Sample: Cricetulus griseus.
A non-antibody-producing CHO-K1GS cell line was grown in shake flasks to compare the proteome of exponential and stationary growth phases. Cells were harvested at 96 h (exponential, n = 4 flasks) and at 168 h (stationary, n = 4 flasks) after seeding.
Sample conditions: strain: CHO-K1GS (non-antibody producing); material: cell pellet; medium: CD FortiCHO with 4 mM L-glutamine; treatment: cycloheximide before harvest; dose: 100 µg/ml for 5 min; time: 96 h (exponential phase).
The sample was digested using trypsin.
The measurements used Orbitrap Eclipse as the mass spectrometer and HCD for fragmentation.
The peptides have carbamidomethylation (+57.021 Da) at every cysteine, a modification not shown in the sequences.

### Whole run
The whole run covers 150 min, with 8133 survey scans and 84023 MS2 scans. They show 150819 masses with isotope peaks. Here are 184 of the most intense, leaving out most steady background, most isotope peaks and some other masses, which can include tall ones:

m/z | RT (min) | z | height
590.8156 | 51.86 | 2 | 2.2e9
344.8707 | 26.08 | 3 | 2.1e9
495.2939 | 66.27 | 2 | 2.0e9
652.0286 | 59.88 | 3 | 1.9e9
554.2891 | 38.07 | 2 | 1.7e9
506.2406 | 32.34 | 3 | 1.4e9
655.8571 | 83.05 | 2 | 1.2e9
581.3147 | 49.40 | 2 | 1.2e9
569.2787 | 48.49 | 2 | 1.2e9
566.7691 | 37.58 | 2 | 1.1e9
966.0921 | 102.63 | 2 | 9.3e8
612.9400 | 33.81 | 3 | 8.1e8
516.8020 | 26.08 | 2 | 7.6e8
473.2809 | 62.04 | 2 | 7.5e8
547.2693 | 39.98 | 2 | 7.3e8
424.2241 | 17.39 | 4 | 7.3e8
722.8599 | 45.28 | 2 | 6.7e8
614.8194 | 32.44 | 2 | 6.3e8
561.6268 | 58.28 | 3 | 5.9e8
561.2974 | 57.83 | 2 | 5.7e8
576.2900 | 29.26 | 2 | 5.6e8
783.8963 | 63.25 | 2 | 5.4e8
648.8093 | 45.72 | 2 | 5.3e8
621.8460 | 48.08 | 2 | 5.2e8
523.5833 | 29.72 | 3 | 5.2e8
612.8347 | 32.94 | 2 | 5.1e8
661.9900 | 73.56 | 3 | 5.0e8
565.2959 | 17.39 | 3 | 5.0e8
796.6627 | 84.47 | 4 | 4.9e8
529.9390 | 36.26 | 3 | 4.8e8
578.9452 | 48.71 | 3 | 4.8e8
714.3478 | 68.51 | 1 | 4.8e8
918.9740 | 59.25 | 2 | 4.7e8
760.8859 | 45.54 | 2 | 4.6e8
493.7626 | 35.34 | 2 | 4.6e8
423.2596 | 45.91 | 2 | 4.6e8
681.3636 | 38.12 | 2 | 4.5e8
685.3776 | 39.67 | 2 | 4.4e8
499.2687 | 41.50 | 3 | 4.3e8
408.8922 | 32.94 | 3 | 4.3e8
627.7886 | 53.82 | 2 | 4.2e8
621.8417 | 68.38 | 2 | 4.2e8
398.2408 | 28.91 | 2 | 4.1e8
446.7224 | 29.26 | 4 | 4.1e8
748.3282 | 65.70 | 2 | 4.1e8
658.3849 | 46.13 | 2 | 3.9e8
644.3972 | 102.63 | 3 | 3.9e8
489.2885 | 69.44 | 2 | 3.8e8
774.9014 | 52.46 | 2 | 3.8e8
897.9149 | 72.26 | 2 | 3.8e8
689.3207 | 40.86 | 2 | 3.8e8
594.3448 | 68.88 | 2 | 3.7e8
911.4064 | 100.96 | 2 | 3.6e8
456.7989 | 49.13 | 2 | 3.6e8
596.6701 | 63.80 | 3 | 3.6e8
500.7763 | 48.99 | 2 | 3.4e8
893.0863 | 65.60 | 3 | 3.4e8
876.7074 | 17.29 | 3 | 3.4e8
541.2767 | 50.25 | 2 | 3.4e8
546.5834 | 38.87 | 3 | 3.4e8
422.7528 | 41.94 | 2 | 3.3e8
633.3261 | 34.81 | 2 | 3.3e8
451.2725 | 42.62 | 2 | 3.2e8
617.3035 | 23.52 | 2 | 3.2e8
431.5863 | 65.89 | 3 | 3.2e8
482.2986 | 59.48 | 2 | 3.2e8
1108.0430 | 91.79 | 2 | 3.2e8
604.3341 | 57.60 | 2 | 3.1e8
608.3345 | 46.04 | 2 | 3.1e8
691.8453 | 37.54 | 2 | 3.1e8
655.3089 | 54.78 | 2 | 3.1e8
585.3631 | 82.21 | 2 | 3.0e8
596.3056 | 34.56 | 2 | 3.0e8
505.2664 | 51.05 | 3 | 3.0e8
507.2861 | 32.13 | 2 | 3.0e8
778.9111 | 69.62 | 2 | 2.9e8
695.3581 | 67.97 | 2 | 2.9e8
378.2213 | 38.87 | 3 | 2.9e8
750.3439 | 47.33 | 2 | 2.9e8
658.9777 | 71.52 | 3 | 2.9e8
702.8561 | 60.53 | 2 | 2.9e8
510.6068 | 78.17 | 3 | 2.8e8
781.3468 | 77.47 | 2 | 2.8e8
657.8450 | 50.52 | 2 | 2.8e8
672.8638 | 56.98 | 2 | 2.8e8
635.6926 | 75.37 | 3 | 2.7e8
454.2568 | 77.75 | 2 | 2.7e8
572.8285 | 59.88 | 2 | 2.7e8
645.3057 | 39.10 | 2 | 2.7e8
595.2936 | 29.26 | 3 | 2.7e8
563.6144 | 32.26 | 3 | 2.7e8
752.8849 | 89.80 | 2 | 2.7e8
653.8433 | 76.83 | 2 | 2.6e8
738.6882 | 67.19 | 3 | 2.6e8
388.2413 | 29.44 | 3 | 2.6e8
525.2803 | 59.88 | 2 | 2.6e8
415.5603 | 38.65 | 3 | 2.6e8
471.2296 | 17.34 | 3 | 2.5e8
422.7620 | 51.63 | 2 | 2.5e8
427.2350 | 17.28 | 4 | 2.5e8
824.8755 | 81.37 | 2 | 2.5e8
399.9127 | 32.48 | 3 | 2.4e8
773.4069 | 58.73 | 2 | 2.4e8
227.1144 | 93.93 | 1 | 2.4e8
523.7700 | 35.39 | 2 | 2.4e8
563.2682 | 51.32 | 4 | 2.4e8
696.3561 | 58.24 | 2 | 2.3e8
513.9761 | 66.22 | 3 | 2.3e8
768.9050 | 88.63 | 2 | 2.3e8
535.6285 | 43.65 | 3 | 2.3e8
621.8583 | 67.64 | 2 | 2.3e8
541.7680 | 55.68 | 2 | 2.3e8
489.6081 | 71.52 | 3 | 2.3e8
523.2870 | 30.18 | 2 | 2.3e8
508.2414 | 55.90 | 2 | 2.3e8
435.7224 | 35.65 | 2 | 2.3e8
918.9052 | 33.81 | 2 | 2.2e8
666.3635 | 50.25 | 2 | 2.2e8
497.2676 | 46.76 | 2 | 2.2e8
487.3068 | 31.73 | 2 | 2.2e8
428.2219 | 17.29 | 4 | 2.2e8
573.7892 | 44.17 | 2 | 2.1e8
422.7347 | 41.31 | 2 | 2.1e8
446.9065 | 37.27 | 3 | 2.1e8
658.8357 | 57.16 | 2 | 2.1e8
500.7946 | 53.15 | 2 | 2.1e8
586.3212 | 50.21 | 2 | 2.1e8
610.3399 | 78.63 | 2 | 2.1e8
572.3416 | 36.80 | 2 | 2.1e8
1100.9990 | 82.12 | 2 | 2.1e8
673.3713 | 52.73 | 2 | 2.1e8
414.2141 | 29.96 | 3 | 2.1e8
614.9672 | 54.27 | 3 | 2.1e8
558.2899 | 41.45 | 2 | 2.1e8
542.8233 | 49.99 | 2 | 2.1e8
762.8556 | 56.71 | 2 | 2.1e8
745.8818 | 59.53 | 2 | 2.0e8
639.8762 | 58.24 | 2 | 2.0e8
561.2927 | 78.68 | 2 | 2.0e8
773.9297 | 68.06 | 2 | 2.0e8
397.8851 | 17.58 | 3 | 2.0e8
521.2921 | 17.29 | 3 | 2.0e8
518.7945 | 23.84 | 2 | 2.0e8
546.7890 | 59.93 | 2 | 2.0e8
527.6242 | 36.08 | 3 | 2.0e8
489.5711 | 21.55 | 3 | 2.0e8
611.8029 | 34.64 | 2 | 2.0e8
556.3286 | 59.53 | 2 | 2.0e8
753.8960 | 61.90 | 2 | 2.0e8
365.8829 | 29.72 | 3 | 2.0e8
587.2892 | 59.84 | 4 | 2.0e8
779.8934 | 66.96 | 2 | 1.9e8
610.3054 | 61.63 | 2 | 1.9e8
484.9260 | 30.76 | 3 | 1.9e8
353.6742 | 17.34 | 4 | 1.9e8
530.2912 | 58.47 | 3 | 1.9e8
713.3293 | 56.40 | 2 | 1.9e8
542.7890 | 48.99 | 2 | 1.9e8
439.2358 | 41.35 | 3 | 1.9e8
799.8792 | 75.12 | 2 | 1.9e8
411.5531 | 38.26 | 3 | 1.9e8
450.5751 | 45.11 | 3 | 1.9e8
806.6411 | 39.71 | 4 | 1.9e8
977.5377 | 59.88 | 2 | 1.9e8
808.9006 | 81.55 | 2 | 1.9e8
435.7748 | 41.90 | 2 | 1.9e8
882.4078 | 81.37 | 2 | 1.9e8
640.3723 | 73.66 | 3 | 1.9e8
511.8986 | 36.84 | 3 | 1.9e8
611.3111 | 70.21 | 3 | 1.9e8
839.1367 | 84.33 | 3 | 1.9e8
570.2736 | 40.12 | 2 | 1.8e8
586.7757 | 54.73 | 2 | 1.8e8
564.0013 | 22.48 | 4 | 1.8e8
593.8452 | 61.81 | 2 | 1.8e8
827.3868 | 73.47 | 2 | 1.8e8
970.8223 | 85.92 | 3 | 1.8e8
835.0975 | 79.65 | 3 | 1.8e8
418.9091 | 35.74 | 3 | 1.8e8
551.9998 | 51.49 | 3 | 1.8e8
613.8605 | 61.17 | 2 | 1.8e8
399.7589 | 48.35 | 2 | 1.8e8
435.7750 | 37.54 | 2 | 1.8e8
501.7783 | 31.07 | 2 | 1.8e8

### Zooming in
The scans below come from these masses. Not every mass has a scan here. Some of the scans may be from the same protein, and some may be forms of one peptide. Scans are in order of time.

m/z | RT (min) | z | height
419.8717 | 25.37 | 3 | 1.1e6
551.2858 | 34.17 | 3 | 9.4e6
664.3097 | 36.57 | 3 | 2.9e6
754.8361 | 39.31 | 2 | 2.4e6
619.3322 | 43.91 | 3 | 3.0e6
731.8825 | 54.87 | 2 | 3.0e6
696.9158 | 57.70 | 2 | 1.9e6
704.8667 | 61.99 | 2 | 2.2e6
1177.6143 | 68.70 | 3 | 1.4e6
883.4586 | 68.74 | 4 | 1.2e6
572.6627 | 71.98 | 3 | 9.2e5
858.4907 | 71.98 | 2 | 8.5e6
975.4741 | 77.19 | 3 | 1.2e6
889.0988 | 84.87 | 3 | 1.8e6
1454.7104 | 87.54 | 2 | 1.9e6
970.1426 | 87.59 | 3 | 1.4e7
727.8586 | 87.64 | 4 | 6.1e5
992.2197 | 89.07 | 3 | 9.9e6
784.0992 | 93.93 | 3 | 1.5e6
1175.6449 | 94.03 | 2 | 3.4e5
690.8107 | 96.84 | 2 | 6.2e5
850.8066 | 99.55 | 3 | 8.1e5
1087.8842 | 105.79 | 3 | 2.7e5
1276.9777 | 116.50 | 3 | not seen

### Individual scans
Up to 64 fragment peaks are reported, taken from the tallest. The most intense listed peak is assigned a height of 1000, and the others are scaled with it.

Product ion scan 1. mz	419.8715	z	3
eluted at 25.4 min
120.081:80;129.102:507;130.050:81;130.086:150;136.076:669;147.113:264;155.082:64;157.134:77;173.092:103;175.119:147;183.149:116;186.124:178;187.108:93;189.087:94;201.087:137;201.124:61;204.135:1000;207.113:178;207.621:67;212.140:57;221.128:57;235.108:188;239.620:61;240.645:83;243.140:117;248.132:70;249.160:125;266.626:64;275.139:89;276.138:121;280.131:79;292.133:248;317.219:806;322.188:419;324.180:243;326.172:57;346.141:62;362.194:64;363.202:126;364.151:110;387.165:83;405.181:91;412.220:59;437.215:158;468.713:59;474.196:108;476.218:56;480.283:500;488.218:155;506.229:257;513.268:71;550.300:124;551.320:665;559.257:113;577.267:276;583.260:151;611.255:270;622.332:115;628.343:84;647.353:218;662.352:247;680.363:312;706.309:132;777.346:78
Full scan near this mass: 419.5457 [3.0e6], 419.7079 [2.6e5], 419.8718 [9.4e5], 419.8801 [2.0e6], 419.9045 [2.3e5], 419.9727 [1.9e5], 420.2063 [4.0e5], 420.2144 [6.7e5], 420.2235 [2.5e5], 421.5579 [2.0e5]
Likeliest peptide: DRDSHPIDFR [99%]
What each peak is: 120.081 imm(F), 175.119 y1, 322.188 y2, 324.180 y5^2, 346.141 b6-NH3^2, 387.165 b3, 437.215 y3, 468.713 b8^2, 474.196 b4, 550.300 y4, 583.260 a5, 611.255 b5, 647.353 y5
Likely also present: M(ox)KETAEAYLGK (3+), giving 147.113 y1, 204.135 y2, 276.138 b2, 317.219 y3, 405.181 b3, 480.283 y4, 506.229 b4, 551.320 y5, 577.267 b5, 680.363 y6, 706.309 b6, 777.346 b7

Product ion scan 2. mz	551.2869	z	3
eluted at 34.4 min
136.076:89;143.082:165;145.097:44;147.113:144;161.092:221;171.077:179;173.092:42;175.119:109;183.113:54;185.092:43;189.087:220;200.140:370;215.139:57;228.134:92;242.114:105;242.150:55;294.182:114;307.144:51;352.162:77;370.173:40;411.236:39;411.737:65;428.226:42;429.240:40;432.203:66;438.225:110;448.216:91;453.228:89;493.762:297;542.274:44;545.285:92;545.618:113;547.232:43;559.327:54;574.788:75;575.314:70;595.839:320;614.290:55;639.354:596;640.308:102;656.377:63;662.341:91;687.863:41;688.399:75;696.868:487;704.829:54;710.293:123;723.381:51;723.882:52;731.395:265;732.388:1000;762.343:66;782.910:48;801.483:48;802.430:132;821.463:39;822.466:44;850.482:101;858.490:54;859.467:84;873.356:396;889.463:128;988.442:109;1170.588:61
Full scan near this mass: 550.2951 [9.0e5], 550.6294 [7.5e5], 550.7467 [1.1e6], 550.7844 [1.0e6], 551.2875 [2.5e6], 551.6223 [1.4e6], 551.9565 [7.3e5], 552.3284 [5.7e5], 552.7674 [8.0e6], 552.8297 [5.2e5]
Likeliest peptide: STADSPSRPPPPPAFK [99%]
What each peak is: 145.097 TA-CO internal, 147.113 y1, 161.092 a2, 171.077 b2-H2O, 173.092 TA internal, 183.113 y3^2, 185.092 SP internal, 189.087 b2, 242.114 b3-H2O, 294.182 y2, 428.226 SPSR internal, 545.285 parent-H2O^3, 545.618 parent-H2O^3 isotope, 559.327 y5, 595.839 y11^2, 639.354 y12^2, 656.377 y6, 687.863 y13-H2O^2, 696.868 y13^2, 723.381 y14-H2O^2, 723.882 y14-H2O^2 isotope, 732.388 y14^2, 782.910 y15^2, 850.482 y8

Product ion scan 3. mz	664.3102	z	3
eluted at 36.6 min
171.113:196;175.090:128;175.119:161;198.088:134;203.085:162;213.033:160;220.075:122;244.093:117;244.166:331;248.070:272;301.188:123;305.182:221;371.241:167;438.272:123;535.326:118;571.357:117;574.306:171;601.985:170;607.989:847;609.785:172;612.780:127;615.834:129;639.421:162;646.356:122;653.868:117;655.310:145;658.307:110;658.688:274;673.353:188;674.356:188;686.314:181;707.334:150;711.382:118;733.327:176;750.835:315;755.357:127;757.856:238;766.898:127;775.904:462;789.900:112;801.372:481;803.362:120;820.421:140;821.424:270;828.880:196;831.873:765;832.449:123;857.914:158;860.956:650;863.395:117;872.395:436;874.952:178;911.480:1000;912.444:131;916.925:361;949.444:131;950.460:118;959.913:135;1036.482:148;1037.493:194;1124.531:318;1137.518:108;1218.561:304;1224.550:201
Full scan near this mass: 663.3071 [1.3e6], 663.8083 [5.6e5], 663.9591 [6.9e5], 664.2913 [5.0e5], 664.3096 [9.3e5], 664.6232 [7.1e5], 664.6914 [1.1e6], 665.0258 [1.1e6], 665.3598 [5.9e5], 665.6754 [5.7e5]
Likeliest peptide: GTGLGYSHPGLGSSEETEGR [90%]
What each peak is: 175.119 y1, 198.088 b3-H2O, 609.785 y12^2, 658.307 parent-H2O^3, 803.362 y15^2, 831.873 y16^2, 916.925 y18^2, 1218.561 y12

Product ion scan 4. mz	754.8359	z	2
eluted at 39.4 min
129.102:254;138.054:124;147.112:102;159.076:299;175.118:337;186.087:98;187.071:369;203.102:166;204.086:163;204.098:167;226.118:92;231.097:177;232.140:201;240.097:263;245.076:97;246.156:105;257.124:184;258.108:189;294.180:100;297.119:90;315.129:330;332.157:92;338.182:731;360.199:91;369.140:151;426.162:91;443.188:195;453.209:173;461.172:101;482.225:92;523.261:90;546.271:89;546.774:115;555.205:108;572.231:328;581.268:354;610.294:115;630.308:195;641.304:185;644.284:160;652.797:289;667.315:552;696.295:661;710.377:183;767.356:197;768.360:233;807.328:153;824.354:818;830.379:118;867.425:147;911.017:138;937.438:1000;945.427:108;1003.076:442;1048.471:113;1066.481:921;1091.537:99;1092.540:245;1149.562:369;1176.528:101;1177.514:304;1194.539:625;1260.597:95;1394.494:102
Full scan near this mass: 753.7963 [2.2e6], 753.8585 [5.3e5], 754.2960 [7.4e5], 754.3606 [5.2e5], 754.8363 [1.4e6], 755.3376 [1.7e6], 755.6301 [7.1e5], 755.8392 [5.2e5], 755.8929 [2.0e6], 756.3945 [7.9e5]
Likeliest peptide: DAQQELQDQDYR [99%]
What each peak is: 159.076 a2, 175.118 y1, 187.071 b2, 240.097 QE-H2O internal, 257.124 QQ internal, 258.108 QE internal, 297.119 b3-H2O, 315.129 b3, 338.182 y2, 426.162 b4-NH3, 443.188 b4, 453.209 y3, 555.205 b5-NH3, 572.231 b5, 581.268 y4, 652.797 y10-H2O^2, 696.295 y5, 807.328 y6-NH3, 824.354 y6, 937.438 y7, 1048.471 y8-H2O, 1066.481 y8, 1176.528 y9-H2O, 1177.514 y9-NH3, 1194.539 y9

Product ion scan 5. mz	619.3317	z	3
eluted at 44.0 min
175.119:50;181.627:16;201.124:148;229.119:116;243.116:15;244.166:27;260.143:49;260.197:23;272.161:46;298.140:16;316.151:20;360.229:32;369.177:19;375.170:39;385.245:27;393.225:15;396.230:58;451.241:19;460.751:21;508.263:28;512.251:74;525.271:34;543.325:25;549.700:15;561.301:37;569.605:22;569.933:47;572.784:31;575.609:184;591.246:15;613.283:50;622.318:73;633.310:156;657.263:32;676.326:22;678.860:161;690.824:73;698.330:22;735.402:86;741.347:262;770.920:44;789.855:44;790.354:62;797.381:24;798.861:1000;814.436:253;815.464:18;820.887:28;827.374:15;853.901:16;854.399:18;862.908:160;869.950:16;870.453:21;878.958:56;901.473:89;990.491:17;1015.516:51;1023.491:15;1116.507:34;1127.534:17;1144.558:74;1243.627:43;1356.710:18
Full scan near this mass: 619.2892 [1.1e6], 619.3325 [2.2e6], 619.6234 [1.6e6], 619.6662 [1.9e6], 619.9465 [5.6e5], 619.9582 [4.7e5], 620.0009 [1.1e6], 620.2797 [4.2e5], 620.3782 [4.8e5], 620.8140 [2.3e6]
Likeliest peptide: VESAILVENPKDEGTVR [99%]
What each peak is: 175.119 y1, 201.124 a2, 229.119 b2, 272.161 SAI internal, 298.140 b3-H2O, 316.151 b3, 369.177 b4-H2O, 385.245 SAIL internal, 451.241 y8^2, 508.263 y9^2, 561.301 y5, 572.784 y10^2, 622.318 y11^2, 676.326 y6, 678.860 y12^2, 735.402 y13^2, 770.920 y14^2, 814.436 y15^2, 869.950 y16-H2O^2, 870.453 y16-H2O^2 isotope, 878.958 y16^2, 901.473 y8, 1015.516 y9, 1127.534 y10-NH3, 1144.558 y10, 1243.627 y11, 1356.710 y12

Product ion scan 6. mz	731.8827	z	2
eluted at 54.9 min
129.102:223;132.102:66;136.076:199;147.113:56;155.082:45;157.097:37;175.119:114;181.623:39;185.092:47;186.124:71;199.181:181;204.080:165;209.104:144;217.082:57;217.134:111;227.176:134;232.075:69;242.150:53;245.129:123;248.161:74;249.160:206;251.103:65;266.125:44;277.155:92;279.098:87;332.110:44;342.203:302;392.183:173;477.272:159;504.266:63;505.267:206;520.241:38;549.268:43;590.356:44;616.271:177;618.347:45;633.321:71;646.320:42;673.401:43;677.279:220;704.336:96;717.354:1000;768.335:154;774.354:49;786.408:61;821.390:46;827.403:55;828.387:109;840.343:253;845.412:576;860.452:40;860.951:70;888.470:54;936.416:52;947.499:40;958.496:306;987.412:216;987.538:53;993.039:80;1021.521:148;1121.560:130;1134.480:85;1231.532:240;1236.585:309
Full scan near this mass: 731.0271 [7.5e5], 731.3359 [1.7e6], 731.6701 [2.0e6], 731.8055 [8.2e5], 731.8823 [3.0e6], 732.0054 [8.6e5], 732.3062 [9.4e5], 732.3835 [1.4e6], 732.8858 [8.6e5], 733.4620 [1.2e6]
Likeliest peptide: ILDYIQPSTQER [99%]
What each peak is: 136.076 imm(Y), 157.097 PS-CO internal, 175.119 y1, 185.092 PS internal, 199.181 a2, 227.176 b2, 242.150 IQ internal, 249.160 YI-CO internal, 251.103 DY-CO internal, 277.155 YI internal, 279.098 DY internal, 342.203 b3, 392.183 LDY internal, 477.272 a4, 505.267 b4, 520.241 DYIQ internal, 590.356 a5, 618.347 b5, 717.354 y6, 827.403 y7-H2O, 828.387 y7-NH3, 845.412 y7, 958.496 y8, 1121.560 y9, 1236.585 y10
Likely also present: AHGPGLQGGLVGKPAEFTIDTK (3+), giving 147.113 y1, 209.104 b2, 248.161 y2, 266.125 b3, 888.470 b10, 987.538 b11, 1021.521 y9

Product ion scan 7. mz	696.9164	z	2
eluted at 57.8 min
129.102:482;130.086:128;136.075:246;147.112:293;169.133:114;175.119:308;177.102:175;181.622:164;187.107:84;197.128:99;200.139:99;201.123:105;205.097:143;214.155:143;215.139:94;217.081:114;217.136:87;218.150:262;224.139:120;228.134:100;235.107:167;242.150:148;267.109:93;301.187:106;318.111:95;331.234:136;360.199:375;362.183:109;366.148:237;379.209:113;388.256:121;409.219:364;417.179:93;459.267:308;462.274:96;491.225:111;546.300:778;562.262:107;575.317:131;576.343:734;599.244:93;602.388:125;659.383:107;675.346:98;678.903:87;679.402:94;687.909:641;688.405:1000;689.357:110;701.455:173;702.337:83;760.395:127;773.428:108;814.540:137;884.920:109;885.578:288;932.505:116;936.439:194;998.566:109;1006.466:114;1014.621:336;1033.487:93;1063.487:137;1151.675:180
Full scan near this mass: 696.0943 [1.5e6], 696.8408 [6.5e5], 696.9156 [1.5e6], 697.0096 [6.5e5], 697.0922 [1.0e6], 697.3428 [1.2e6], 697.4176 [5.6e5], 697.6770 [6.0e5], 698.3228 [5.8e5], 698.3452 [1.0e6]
Likeliest peptide: no peptide assigned
Part of the spectrum fits: GFVSALPDKLNHECAEGGENLSVGQR (4+), giving 175.119 y1, 205.097 b2, 360.199 y3, 459.267 y4, 546.300 y5, 575.317 b6, 659.383 y6, 773.428 y7

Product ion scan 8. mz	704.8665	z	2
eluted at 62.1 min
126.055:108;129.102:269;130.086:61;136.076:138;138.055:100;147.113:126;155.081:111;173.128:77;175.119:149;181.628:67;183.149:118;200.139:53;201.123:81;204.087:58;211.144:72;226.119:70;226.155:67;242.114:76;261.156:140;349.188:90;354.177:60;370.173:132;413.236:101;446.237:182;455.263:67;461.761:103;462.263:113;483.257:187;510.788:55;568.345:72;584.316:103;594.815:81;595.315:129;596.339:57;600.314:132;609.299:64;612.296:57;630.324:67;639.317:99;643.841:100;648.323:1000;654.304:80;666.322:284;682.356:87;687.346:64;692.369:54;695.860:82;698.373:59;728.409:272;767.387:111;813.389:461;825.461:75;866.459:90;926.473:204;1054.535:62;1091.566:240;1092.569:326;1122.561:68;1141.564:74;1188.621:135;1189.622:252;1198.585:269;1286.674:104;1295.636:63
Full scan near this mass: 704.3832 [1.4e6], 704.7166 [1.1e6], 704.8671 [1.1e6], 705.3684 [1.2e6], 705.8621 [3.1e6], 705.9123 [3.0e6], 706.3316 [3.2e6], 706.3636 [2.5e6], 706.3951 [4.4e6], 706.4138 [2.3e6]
Likeliest peptide: LPGSQIFGYGQNK [99%]
What each peak is: 129.102 y1-H2O, 130.086 y1-NH3, 136.076 imm(Y), 147.113 y1, 155.081 PG internal, 183.149 a2, 211.144 b2, 242.114 PGS internal, 261.156 y2, 370.173 PGSQ internal, 446.237 y4, 455.263 a5, 483.257 b5, 568.345 a6, 596.339 b6, 609.299 y5, 630.324 PGSQIF internal, 639.317 y12-H2O^2, 648.323 y12^2, 666.322 y6, 695.860 parent-H2O^2, 813.389 y7, 926.473 y8, 1054.535 y9, 1141.564 y10, 1198.585 y11, 1295.636 y12

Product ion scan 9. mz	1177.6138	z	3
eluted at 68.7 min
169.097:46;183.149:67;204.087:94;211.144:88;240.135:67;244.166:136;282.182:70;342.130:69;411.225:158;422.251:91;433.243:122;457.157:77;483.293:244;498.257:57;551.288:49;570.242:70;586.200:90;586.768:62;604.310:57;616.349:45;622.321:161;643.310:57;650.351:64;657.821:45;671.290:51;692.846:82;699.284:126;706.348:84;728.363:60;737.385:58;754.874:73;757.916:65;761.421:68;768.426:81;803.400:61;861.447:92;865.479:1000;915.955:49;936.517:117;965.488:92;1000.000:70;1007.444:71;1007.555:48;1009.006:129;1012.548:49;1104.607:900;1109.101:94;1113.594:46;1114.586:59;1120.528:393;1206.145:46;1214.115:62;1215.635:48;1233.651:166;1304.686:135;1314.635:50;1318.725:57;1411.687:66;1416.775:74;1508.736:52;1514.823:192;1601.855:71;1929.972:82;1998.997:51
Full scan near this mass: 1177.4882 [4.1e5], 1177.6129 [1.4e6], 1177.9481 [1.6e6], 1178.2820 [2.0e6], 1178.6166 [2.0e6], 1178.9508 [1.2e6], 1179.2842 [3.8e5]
Likeliest peptide: LPEDDEPPARPPPPPPAGVSPLAEPAAPPSTPAAPK [99%]
What each peak is: 169.097 PA internal, 183.149 a2, 211.144 b2, 240.135 PAA internal, 244.166 y2, 282.182 PLA internal, 342.130 PED internal, 411.225 PLAE internal, 422.251 PPAR internal, 433.243 y9^2, 457.157 PEDD internal, 483.293 y5, 570.242 b5, 586.200 PEDDE internal, 657.821 b12^2, 671.290 a6, 699.284 b6, 706.348 b13^2, 754.874 b14^2, 757.916 y16^2, 768.426 y8, 803.400 b15^2, 865.479 y9, 915.955 b18^2, 936.517 y10, 965.488 b19^2, 1000.000 b20-H2O^2, 1007.555 y11, 1009.006 b20^2, 1104.607 y12, 1109.101 y24^2, 1120.528 b10, 1206.145 y26^2, 1214.115 b24^2, 1215.635 y13-H2O, 1233.651 y13, 1304.686 y14, 1314.635 b12, 1411.687 b13, 1416.775 y30^2, 1508.736 b14, 1514.823 y16, 1601.855 y17, 1929.972 b19, 1998.997 b20-H2O

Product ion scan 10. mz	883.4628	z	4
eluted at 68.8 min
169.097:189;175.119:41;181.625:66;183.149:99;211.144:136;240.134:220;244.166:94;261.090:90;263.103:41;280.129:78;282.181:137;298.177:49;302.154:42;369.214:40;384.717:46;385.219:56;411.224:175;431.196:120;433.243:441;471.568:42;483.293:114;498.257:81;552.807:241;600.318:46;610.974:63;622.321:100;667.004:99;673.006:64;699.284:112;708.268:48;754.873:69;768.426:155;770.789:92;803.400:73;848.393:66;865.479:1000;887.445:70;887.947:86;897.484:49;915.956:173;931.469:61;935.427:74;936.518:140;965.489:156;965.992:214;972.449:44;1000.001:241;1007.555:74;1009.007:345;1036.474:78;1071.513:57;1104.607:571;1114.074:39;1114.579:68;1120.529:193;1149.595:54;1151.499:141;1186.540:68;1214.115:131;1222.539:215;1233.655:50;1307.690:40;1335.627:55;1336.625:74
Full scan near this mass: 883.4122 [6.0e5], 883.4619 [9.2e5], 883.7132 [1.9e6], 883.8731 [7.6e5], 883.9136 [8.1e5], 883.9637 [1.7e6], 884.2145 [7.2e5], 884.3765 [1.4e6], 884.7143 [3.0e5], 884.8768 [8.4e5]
Same neutral mass as scan 9, in a different charge state and at about the same time. Shared peaks include that scan's y5, y8, y9, y9^2, y10, y11, y12 and y13.
Likeliest peptide: LPEDDEPPARPPPPPPAGVSPLAEPAAPPSTPAAPK [99%]
What each peak is: 169.097 PA internal, 183.149 a2, 211.144 b2, 240.134 PAA internal, 244.166 y2, 282.181 PLA internal, 298.177 y3-NH3, 369.214 y4-NH3, 384.717 y8^2, 411.224 PLAE internal, 433.243 y9^2, 483.293 y5, 552.807 y12^2, 699.284 b6, 754.873 b14^2, 768.426 y8, 803.400 b15^2, 865.479 y9, 887.445 b17^2, 887.947 b17^2 isotope, 915.956 b18^2, 936.518 y10, 965.489 b19^2, 965.992 b19^2 isotope, 1000.001 b20-H2O^2, 1007.555 y11, 1009.007 b20^2, 1104.607 y12, 1114.074 b22^2, 1114.579 b22^2 isotope, 1120.529 b10, 1149.595 b23^2, 1214.115 b24^2, 1233.655 y13
Likely also present: MVQQLQEDVDMEDTS (2+), giving 600.318 b5, 972.449 b8, 1071.513 b9, 1186.540 b10

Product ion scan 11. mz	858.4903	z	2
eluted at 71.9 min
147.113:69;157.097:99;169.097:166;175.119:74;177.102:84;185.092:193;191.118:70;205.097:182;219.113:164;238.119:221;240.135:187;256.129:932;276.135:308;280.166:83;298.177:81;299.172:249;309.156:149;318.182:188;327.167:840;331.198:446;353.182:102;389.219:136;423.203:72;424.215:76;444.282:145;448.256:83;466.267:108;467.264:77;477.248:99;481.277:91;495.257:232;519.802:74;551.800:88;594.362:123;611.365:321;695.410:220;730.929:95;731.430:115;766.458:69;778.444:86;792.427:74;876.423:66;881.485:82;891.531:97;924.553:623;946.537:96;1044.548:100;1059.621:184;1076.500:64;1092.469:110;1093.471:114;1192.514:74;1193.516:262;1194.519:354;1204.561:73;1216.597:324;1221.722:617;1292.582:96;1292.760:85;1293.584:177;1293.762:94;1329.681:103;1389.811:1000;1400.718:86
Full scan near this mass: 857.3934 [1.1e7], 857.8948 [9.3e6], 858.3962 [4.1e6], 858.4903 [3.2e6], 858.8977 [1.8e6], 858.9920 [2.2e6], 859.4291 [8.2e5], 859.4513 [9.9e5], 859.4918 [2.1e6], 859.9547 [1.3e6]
Likeliest peptide: SPAAPAPSLPAAAAVLPSK [99%]
What each peak is: 147.113 y1, 157.097 a2, 169.097 PA internal, 185.092 b2, 238.119 b3-H2O, 240.135 PAA internal, 256.129 b3, 280.166 PSL-H2O internal, 298.177 PSL internal, 299.172 a4, 309.156 b4-H2O, 327.167 b4, 331.198 y3, 353.182 PAPS internal, 424.215 b5, 444.282 y4, 466.267 PAPSL internal, 467.264 a6, 477.248 b6-H2O, 481.277 PAAAAV internal, 495.257 b6, 611.365 y13^2, 695.410 y15^2, 730.929 y16^2, 731.430 y16^2 isotope, 792.427 b9, 924.553 y10, 1221.722 y13, 1292.760 y14, 1293.762 y14 isotope, 1389.811 y15

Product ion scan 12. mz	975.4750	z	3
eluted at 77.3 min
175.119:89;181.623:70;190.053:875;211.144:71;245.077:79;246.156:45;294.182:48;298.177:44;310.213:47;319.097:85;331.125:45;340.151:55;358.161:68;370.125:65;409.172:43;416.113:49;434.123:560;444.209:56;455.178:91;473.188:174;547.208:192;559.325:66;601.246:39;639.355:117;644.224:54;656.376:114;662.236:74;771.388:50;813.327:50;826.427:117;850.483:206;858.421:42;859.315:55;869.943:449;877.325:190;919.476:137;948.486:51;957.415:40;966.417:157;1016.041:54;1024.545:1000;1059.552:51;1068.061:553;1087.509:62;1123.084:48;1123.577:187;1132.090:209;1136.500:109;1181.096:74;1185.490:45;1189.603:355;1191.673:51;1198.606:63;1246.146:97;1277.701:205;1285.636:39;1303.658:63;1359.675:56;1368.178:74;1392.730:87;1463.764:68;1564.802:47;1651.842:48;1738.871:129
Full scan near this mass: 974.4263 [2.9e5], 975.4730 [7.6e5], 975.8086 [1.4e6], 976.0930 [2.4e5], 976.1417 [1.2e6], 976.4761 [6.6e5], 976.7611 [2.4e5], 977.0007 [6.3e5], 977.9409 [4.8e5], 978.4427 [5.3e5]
Against scan 2, this peptide measures about 1272.56 Da heavier. Recurring here: scan 2's y2, y5, y6, y8 and y12^2.
Likeliest peptide: (ac)-M(ox)EDLDQSPLVSSTADSPSRPPPPPAFK [99%]
What each peak is: 190.053 b1, 211.144 PL internal, 245.077 ED internal, 294.182 y2, 298.177 SPL internal, 310.213 PLV internal, 319.097 b2, 331.125 DQS internal, 340.151 EDL-H2O internal, 358.161 EDL internal, 370.125 b3-CH4SO, 416.113 b3-H2O, 434.123 b3, 444.209 LDQS internal, 473.188 EDLD internal, 547.208 b4, 559.325 y5, 639.355 y12^2, 644.224 b5-H2O, 656.376 y6, 662.236 b5, 813.327 b7-CH4SO, 826.427 y16^2, 850.483 y8, 859.315 b7-H2O, 869.943 y17^2, 877.325 b7, 919.476 y18^2, 1016.041 y20-NH3^2, 1024.545 y20^2, 1059.552 y21-NH3^2, 1068.061 y21^2, 1123.084 y22-H2O^2, 1123.577 y22-NH3^2, 1132.090 y22^2, 1181.096 y23-NH3^2, 1189.603 y23^2, 1246.146 y24^2, 1277.701 y12, 1303.658 y25^2, 1359.675 y26-NH3^2, 1368.178 y26^2, 1392.730 y13, 1463.764 y14, 1564.802 y15, 1651.842 y16, 1738.871 y17

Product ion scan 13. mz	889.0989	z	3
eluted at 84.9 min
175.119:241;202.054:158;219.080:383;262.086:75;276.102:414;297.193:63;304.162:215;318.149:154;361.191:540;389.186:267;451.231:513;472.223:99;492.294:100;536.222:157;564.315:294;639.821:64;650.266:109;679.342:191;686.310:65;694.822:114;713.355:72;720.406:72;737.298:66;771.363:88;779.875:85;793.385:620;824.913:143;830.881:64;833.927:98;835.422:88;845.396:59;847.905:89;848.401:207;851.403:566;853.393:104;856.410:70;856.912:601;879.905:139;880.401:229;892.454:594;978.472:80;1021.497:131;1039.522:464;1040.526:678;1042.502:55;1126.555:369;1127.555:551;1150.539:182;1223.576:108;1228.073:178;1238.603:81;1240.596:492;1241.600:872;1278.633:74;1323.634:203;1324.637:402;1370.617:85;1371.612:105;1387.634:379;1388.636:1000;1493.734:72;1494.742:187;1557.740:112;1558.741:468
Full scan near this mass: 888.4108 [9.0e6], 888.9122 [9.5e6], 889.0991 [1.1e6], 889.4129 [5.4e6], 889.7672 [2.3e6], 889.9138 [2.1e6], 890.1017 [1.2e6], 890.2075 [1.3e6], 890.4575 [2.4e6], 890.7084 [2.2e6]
Likeliest peptide: LPGGEQQSSDAGLFKEEGDLDFLGR [99%]
What each peak is: 175.119 y1, 304.162 y5^2, 492.294 y4, 639.821 y11^2, 713.355 y12^2, 720.406 y6, 824.913 y15-H2O^2, 833.927 y15^2, 851.403 y24^3, 892.454 y8, 978.472 y18^2, 1021.497 y9, 1042.502 y19^2, 1150.539 y10, 1228.073 y23^2, 1278.633 y11, 1370.617 b14-NH3, 1371.612 b14-NH3 isotope

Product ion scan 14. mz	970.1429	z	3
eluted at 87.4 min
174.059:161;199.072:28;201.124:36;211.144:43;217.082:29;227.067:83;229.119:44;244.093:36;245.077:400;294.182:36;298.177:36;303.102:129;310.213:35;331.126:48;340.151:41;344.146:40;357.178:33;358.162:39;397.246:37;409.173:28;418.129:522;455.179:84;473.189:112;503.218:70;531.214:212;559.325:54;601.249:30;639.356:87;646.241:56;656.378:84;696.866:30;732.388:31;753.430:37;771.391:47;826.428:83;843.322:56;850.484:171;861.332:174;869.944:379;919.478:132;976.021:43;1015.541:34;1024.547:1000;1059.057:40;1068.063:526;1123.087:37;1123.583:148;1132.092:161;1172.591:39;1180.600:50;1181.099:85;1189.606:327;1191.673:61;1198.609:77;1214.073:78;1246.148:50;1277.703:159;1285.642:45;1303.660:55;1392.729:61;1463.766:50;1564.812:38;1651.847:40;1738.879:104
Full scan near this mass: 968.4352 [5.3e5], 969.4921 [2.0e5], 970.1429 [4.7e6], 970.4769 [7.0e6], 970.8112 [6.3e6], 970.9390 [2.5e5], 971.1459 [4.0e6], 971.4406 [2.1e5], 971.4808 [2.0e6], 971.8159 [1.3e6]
Relative to scan 12, this peptide measures about 16.00 Da lighter. Recurring here: scan 12's y17^2, y18^2, y20^2, y21^2, y22^2, y23^2, y24^2 and y25^2. Shifted by that mass: scan 12's b1 to 174.059, b2 to 303.102, b3 to 418.129, b4 to 531.214, b5 to 646.241.
Likeliest peptide: (ac)-MEDLDQSPLVSSTADSPSRPPPPPAFK [99%]
What each peak is: 174.059 b1, 201.124 DL-CO internal, 211.144 PL internal, 217.082 ED-CO internal, 227.067 ED-H2O internal, 229.119 DL internal, 244.093 DQ internal, 245.077 ED internal, 294.182 y2, 298.177 SPL internal, 303.102 b2, 310.213 PLV internal, 331.126 DQS internal, 340.151 EDL-H2O internal, 344.146 DLD internal, 357.178 LDQ internal, 358.162 EDL internal, 397.246 SPLV internal, 418.129 b3, 473.189 EDLD internal, 503.218 a4, 531.214 b4, 559.325 y5, 639.356 y12^2, 646.241 b5, 656.378 y6, 696.866 y13^2, 732.388 y14^2, 753.430 y7, 826.428 y16^2, 843.322 b7-H2O, 850.484 y8, 861.332 b7, 869.944 y17^2, 919.478 y18^2, 976.021 y19^2, 1015.541 y20-H2O^2, 1024.547 y20^2, 1059.057 y21-H2O^2, 1068.063 y21^2, 1123.087 y22-H2O^2, 1123.583 y22-NH3^2, 1132.092 y22^2, 1180.600 y23-H2O^2, 1181.099 y23-NH3^2, 1189.606 y23^2, 1246.148 y24^2, 1277.703 y12, 1303.660 y25^2, 1392.729 y13, 1463.766 y14, 1564.812 y15, 1651.847 y16, 1738.879 y17

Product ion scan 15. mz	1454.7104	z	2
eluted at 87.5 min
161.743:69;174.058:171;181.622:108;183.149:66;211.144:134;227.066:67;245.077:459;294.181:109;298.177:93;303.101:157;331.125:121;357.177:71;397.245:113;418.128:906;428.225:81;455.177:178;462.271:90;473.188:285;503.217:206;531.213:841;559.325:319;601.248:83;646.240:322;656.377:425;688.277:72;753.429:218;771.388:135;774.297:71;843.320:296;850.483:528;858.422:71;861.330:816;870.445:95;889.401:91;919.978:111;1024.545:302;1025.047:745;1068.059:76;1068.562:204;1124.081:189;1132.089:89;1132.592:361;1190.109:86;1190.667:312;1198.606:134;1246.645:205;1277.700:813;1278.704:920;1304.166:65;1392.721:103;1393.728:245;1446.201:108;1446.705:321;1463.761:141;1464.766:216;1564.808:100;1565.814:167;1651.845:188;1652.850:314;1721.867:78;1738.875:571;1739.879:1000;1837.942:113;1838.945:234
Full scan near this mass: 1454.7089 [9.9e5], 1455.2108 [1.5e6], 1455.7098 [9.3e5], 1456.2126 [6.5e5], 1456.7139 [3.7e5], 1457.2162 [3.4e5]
Same neutral mass as scan 14, at another charge and at about the same time. Shared peaks include that scan's y13, y14, y15, y16, y17, y20^2, y21^2 and y22^2.
Likeliest peptide: (ac)-MEDLDQSPLVSSTADSPSRPPPPPAFK [99%]
What each peak is: 174.058 b1, 183.149 PL-CO internal, 211.144 PL internal, 227.066 ED-H2O internal, 245.077 ED internal, 294.181 y2, 298.177 SPL internal, 303.101 b2, 331.125 DQS internal, 357.177 LDQ internal, 397.245 SPLV internal, 418.128 b3, 428.225 SPSR internal, 462.271 y4, 473.188 EDLD internal, 503.217 a4, 531.213 b4, 559.325 y5, 646.240 b5, 656.377 y6, 753.429 y7, 774.297 b6, 843.320 b7-H2O, 850.483 y8, 861.330 b7, 1024.545 y20^2, 1068.059 y21^2, 1132.089 y22^2, 1190.667 y11, 1277.700 y12, 1278.704 y12 isotope, 1392.721 y13, 1446.201 parent-NH3^2, 1446.705 parent-NH3^2 isotope, 1463.761 y14, 1464.766 y14 isotope, 1564.808 y15, 1565.814 y15 isotope, 1651.845 y16, 1652.850 y16 isotope, 1738.875 y17, 1739.879 y17 isotope, 1837.942 y18, 1838.945 y18 isotope

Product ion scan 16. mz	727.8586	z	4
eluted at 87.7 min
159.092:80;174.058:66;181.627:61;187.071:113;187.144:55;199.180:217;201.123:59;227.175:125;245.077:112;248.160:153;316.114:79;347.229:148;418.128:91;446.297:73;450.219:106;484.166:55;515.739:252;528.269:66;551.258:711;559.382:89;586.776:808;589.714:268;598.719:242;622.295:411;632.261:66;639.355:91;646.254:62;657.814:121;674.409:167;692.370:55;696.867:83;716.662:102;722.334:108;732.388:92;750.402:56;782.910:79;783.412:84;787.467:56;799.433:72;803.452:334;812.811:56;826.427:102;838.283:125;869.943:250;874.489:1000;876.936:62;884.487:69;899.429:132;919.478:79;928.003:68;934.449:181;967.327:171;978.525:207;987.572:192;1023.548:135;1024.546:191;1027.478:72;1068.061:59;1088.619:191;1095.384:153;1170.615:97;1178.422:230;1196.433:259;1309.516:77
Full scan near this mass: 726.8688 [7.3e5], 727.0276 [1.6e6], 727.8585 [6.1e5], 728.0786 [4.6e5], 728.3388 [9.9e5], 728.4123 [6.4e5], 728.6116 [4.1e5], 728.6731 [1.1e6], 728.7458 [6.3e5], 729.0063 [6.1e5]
Same neutral mass as scan 15, in a different charge state and at about the same time. Shared peaks include that scan's b1, b3, y20^2 and y21^2.
Likeliest peptide: (ac)-MEDLDQSPLVSSTADSPSRPPPPPAFK [90%]
What each peak is: 174.058 b1, 418.128 b3, 639.355 y12^2, 696.867 y13^2, 732.388 y14^2, 782.910 y15^2, 783.412 y15^2 isotope, 826.427 y16^2, 869.943 y17^2, 919.478 y18^2, 1024.546 y20^2, 1068.061 y21^2

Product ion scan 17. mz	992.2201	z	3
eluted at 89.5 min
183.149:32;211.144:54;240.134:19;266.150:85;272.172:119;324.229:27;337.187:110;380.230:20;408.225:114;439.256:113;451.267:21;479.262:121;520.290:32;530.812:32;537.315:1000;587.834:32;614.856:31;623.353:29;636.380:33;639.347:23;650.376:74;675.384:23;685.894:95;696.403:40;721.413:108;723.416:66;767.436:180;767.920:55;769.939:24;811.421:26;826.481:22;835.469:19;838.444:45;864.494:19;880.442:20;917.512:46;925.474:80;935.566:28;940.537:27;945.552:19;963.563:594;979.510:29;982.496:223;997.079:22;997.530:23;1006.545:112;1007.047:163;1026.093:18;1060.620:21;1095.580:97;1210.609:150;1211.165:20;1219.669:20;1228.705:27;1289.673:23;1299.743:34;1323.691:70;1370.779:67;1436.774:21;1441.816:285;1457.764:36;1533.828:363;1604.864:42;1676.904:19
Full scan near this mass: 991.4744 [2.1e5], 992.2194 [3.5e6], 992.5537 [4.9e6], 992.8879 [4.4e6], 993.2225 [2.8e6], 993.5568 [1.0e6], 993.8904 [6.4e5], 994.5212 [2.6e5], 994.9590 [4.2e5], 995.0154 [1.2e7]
Likeliest peptide: KPAAGLSAAPVPPAAAAPLLDLGSDSVPPAPR [99%]
What each peak is: 183.149 PL-CO internal, 211.144 PL internal, 240.134 PAA internal, 266.150 PPA internal, 272.172 y2, 324.229 PLL internal, 337.187 PPAA internal, 408.225 b5-NH3, 439.256 PLLD internal, 479.262 PPAAAA internal, 520.290 y5-NH3, 530.812 b12^2, 537.315 y5, 614.856 b14^2, 636.380 y6, 650.376 b15^2, 685.894 b16^2, 696.403 b8, 721.413 b17^2, 723.416 y7, 767.436 b9, 769.939 b18^2, 826.481 b19^2, 838.444 y8, 864.494 b10, 925.474 y9, 935.566 a11, 940.537 b21^2, 945.552 b11-H2O, 963.563 b11, 982.496 y10, 997.079 b22^2, 1006.545 y21^2, 1007.047 y21^2 isotope, 1060.620 b12, 1095.580 y11, 1210.609 y12, 1211.165 b27-NH3^2, 1219.669 b27^2, 1228.705 b14, 1299.743 b15, 1323.691 y13, 1370.779 b16, 1436.774 y14, 1441.816 b17, 1533.828 y15, 1604.864 y16

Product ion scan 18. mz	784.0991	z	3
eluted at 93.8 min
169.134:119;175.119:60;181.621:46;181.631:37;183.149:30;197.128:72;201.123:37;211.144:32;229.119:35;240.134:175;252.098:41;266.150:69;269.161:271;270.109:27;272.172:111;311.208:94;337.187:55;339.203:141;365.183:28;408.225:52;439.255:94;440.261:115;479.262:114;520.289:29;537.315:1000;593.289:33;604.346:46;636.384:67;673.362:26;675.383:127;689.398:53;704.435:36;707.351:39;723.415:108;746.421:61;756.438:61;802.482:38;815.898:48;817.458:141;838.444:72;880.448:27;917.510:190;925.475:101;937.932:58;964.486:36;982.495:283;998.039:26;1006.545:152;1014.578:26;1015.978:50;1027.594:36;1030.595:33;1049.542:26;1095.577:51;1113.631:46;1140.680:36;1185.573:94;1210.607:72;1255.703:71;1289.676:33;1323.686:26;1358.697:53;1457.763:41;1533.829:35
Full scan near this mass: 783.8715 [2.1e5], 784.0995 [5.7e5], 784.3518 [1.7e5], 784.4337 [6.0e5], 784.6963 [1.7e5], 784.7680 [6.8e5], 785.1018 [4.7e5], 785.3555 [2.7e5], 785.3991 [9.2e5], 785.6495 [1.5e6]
Relative to scan 17, this peptide measures about 624.36 Da lighter. Shared peaks include that scan's y8, y9, y10, y11, y12, y13, y15 and y21^2. Moved by the same mass: scan 17's b10 to 240.134 (b3 here), b11 to 339.203 (b4 here), b14 to 604.346 (b7 here), b15 to 675.383 (b8 here), b16 to 746.421 (b9 here).
Likeliest peptide: AAPVPPAAAAPLLDLGSDSVPPAPR [99%]
What each peak is: 169.134 PV-CO internal, 175.119 y1, 183.149 PL-CO internal, 197.128 PV internal, 201.123 LD-CO internal, 211.144 PL internal, 229.119 LD internal, 240.134 b3, 266.150 PPA internal, 269.161 y5^2, 272.172 y2, 311.208 a4, 337.187 PPAA internal, 339.203 b4, 408.225 PPAAA internal, 439.255 PLLD internal, 440.261 y4, 479.262 PPAAAA internal, 520.289 y5-NH3, 537.315 y5, 604.346 b7, 636.384 y6, 675.383 b8, 723.415 y7, 746.421 b9, 817.458 b10, 838.444 y8, 925.475 y9, 964.486 y10-H2O, 982.495 y10, 998.039 y21-NH3^2, 1006.545 y21^2, 1027.594 b12, 1095.577 y11, 1140.680 b13, 1210.607 y12, 1255.703 b14, 1323.686 y13, 1533.829 y15

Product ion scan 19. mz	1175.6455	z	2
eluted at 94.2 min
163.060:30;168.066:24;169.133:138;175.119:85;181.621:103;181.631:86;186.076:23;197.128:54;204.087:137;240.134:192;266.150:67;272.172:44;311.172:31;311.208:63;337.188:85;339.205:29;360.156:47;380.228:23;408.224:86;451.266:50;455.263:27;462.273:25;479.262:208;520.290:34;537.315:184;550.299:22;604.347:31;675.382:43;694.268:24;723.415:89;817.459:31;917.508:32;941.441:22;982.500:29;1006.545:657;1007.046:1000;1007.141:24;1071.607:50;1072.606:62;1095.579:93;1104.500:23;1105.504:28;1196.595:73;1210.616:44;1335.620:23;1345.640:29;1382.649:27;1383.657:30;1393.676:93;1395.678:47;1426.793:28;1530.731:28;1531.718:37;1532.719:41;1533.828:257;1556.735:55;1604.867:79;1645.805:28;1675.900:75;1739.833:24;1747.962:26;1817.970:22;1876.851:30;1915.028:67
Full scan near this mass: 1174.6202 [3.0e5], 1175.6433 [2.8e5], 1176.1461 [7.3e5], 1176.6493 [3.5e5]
Same neutral mass as scan 18, in a different charge state and at about the same time. The peaks in common include that scan's y2, y5, y7, y10, y11, y12, y15 and y21^2.
Likeliest peptide: AAPVPPAAAAPLLDLGSDSVPPAPR [99%]
What each peak is: 175.119 y1, 240.134 b3, 266.150 PPA internal, 272.172 y2, 311.172 PAAA internal, 311.208 a4, 337.188 PPAA internal, 339.205 b4, 408.224 PPAAA internal, 462.273 PVPPA internal, 479.262 PPAAAA internal, 520.290 y5-NH3, 537.315 y5, 604.347 b7, 675.382 b8, 723.415 y7, 817.459 b10, 982.500 y10, 1006.545 y21^2, 1007.046 y21^2 isotope, 1095.579 y11, 1210.616 y12, 1533.828 y15, 1604.867 y16, 1675.900 y17, 1817.970 y19, 1915.028 y20

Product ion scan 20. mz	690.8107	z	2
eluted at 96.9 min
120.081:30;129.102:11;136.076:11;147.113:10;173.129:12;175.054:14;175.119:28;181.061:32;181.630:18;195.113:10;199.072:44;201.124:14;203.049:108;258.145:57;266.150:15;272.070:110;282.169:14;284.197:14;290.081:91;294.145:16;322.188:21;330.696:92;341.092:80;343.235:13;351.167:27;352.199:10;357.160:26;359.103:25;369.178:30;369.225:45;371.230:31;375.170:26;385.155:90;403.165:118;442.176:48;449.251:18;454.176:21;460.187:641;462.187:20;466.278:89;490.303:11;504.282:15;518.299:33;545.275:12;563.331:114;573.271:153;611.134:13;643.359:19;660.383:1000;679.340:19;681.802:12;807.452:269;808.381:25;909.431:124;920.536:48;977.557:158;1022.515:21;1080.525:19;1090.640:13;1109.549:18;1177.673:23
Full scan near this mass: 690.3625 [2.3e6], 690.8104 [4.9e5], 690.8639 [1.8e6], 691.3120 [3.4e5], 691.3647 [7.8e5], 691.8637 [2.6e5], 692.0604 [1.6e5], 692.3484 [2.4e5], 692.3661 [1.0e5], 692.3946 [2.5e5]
Likeliest peptide: unidentified

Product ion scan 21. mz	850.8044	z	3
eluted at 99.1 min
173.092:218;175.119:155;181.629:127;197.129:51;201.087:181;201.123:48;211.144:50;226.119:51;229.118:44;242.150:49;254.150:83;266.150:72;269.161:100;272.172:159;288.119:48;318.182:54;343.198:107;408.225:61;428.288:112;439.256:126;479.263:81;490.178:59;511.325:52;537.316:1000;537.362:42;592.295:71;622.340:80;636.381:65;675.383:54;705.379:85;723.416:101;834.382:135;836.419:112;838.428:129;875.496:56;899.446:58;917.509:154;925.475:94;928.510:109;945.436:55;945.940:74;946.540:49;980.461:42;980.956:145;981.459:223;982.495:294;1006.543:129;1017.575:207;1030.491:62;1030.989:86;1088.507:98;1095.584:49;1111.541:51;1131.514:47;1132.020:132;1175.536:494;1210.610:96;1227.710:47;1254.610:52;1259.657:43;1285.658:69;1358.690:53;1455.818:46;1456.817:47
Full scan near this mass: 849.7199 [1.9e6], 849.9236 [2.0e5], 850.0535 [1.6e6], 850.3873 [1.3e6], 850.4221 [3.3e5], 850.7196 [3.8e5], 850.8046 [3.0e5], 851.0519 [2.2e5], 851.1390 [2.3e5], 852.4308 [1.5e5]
Relative to scan 19, this peptide measures about 200.11 Da heavier. The peaks in common include scan 19's y1, y2, y5, y7, y10, y11, y12 and y21^2. Shifted by that mass: that scan's b8 to 875.496 (b10 here), b10 to 1017.575 (b12 here).
Likeliest peptide: LSAAPVPPAAAAPLLDLGSDSVPPAPR [99%]
What each peak is: 175.119 y1, 197.129 PV internal, 201.123 b2, 211.144 PL internal, 229.118 LD internal, 254.150 b3-H2O, 266.150 PPA internal, 269.161 y5^2, 272.172 y2, 343.198 b4, 408.225 PPAAA internal, 439.256 PLLD internal, 479.263 PPAAAA internal, 537.316 y5, 723.416 y7, 875.496 b10, 925.475 y9, 946.540 b11, 982.495 y10, 1006.543 y21^2, 1017.575 b12, 1095.584 y11, 1210.610 y12, 1227.710 b14, 1455.818 b16, 1456.817 b16 isotope

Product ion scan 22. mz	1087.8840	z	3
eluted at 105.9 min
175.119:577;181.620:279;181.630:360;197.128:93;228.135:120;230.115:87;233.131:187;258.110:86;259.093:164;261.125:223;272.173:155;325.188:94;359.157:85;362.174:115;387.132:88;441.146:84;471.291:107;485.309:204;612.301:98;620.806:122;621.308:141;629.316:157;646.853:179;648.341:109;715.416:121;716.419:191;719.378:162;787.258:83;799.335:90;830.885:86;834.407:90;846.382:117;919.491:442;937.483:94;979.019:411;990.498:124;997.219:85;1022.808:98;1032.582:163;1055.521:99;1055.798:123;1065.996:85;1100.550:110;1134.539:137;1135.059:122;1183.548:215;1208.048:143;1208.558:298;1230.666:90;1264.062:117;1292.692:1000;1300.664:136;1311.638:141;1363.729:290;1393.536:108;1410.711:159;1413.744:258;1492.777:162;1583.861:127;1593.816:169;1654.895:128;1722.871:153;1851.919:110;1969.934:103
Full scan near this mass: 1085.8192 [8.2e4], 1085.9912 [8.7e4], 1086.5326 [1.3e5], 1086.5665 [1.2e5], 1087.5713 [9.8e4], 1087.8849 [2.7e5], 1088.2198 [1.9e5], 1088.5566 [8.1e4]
Likeliest peptide: EEIKEPESINAAVQETEAPYISIACDLIK as its M+1 isotope [99%]
What each peak is: 259.093 b2, 359.157 QET internal, 612.301 b11-NH3^2, 620.806 b11^2, 621.308 b11^2 isotope, 629.316 b5, 646.853 y11^2, 648.341 y5, 719.378 y6, 834.407 b15^2, 919.491 y8, 1032.582 y9, 1055.521 b9, 1292.692 y11, 1311.638 b12, 1363.729 y12, 1410.711 b13, 1492.777 y13, 1593.816 y14, 1722.871 y15

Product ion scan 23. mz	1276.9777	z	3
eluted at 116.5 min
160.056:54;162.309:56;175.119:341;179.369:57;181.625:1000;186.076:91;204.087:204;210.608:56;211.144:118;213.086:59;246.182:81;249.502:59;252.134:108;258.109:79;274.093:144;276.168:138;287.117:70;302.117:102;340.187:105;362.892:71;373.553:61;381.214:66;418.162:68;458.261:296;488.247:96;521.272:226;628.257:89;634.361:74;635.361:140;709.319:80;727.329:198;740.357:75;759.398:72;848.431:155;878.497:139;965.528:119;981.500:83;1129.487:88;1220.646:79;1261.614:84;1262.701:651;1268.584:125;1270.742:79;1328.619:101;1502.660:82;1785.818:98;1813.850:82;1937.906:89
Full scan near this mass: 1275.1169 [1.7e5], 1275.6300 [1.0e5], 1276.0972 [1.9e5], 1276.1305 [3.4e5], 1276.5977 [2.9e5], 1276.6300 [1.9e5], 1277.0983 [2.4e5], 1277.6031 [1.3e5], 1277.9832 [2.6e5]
Likeliest peptide: EQPGDTVPSAQEDFPSVPLETAASLPSLSPLSTVSFK [60%]
What each peak is: 258.109 b2, 340.187 PLE internal, 381.214 y3, 628.257 b6, 709.319 b7-H2O, 727.329 b7, 878.497 y8, 965.528 y9, 1262.701 y12

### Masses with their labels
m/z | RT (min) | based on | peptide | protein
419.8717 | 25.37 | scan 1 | DRDSHPIDFR | Rbm6
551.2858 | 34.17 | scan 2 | STADSPSRPPPPPAFK | Rtn4
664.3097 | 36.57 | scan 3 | GTGLGYSHPGLGSSEETEGR | Rbm6
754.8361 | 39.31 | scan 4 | DAQQELQDQDYR | Rbm6
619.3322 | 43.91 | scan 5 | VESAILVENPKDEGTVR | Rtn4
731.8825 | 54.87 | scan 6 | ILDYIQPSTQER | Rbm6
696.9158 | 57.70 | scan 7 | not assigned | -
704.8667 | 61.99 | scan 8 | LPGSQIFGYGQNK | Rbm6
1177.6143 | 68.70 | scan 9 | LPEDDEPPARPPPPPPAGVSPLAEPAAPPSTPAAPK | Rtn4
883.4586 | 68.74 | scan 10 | LPEDDEPPARPPPPPPAGVSPLAEPAAPPSTPAAPK | Rtn4
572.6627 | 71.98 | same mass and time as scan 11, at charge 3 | SPAAPAPSLPAAAAVLPSK | Rtn4
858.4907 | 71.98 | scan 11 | SPAAPAPSLPAAAAVLPSK | Rtn4
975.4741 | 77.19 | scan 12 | (ac)-M(ox)EDLDQSPLVSSTADSPSRPPPPPAFK | Rtn4
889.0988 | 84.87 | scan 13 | LPGGEQQSSDAGLFKEEGDLDFLGR | Rbm6
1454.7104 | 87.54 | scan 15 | (ac)-MEDLDQSPLVSSTADSPSRPPPPPAFK | Rtn4
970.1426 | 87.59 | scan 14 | (ac)-MEDLDQSPLVSSTADSPSRPPPPPAFK | Rtn4
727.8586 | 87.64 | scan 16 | (ac)-MEDLDQSPLVSSTADSPSRPPPPPAFK | Rtn4
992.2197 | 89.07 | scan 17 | KPAAGLSAAPVPPAAAAPLLDLGSDSVPPAPR | Rtn4
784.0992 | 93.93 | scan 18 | AAPVPPAAAAPLLDLGSDSVPPAPR | Rtn4
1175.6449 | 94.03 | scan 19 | AAPVPPAAAAPLLDLGSDSVPPAPR | Rtn4
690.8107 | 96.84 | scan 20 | not assigned | -
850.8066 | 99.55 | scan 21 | LSAAPVPPAAAAPLLDLGSDSVPPAPR | Rtn4
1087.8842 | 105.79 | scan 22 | EEIKEPESINAAVQETEAPYISIACDLIK as its M+1 isotope | Rtn4
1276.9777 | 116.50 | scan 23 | EQPGDTVPSAQEDFPSVPLETAASLPSLSPLSTVSFK (uncertain) | Rtn4, if the peptide is right

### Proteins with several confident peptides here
- Scans 1, 3, 4, 6, 8 and 13: 6 peptides of RNA binding motif protein 6 (Rbm6, A0A8C2MIY9). These scans cover residues 157-166, 292-303, 372-396, 413-425, 435-446 and 1064-1083 of its 1119 residues.
- Scans 2, 5, 9, 10, 11, 12, 14, 15, 16, 17, 18, 19, 21 and 22: 9 peptides of Reticulon (Rtn4, A0A8C2M971). These scans cover residues 1-27, 62-93, 113-167, 300-316 and 659-687 of its 1172 residues. Scan 23 may belong here too.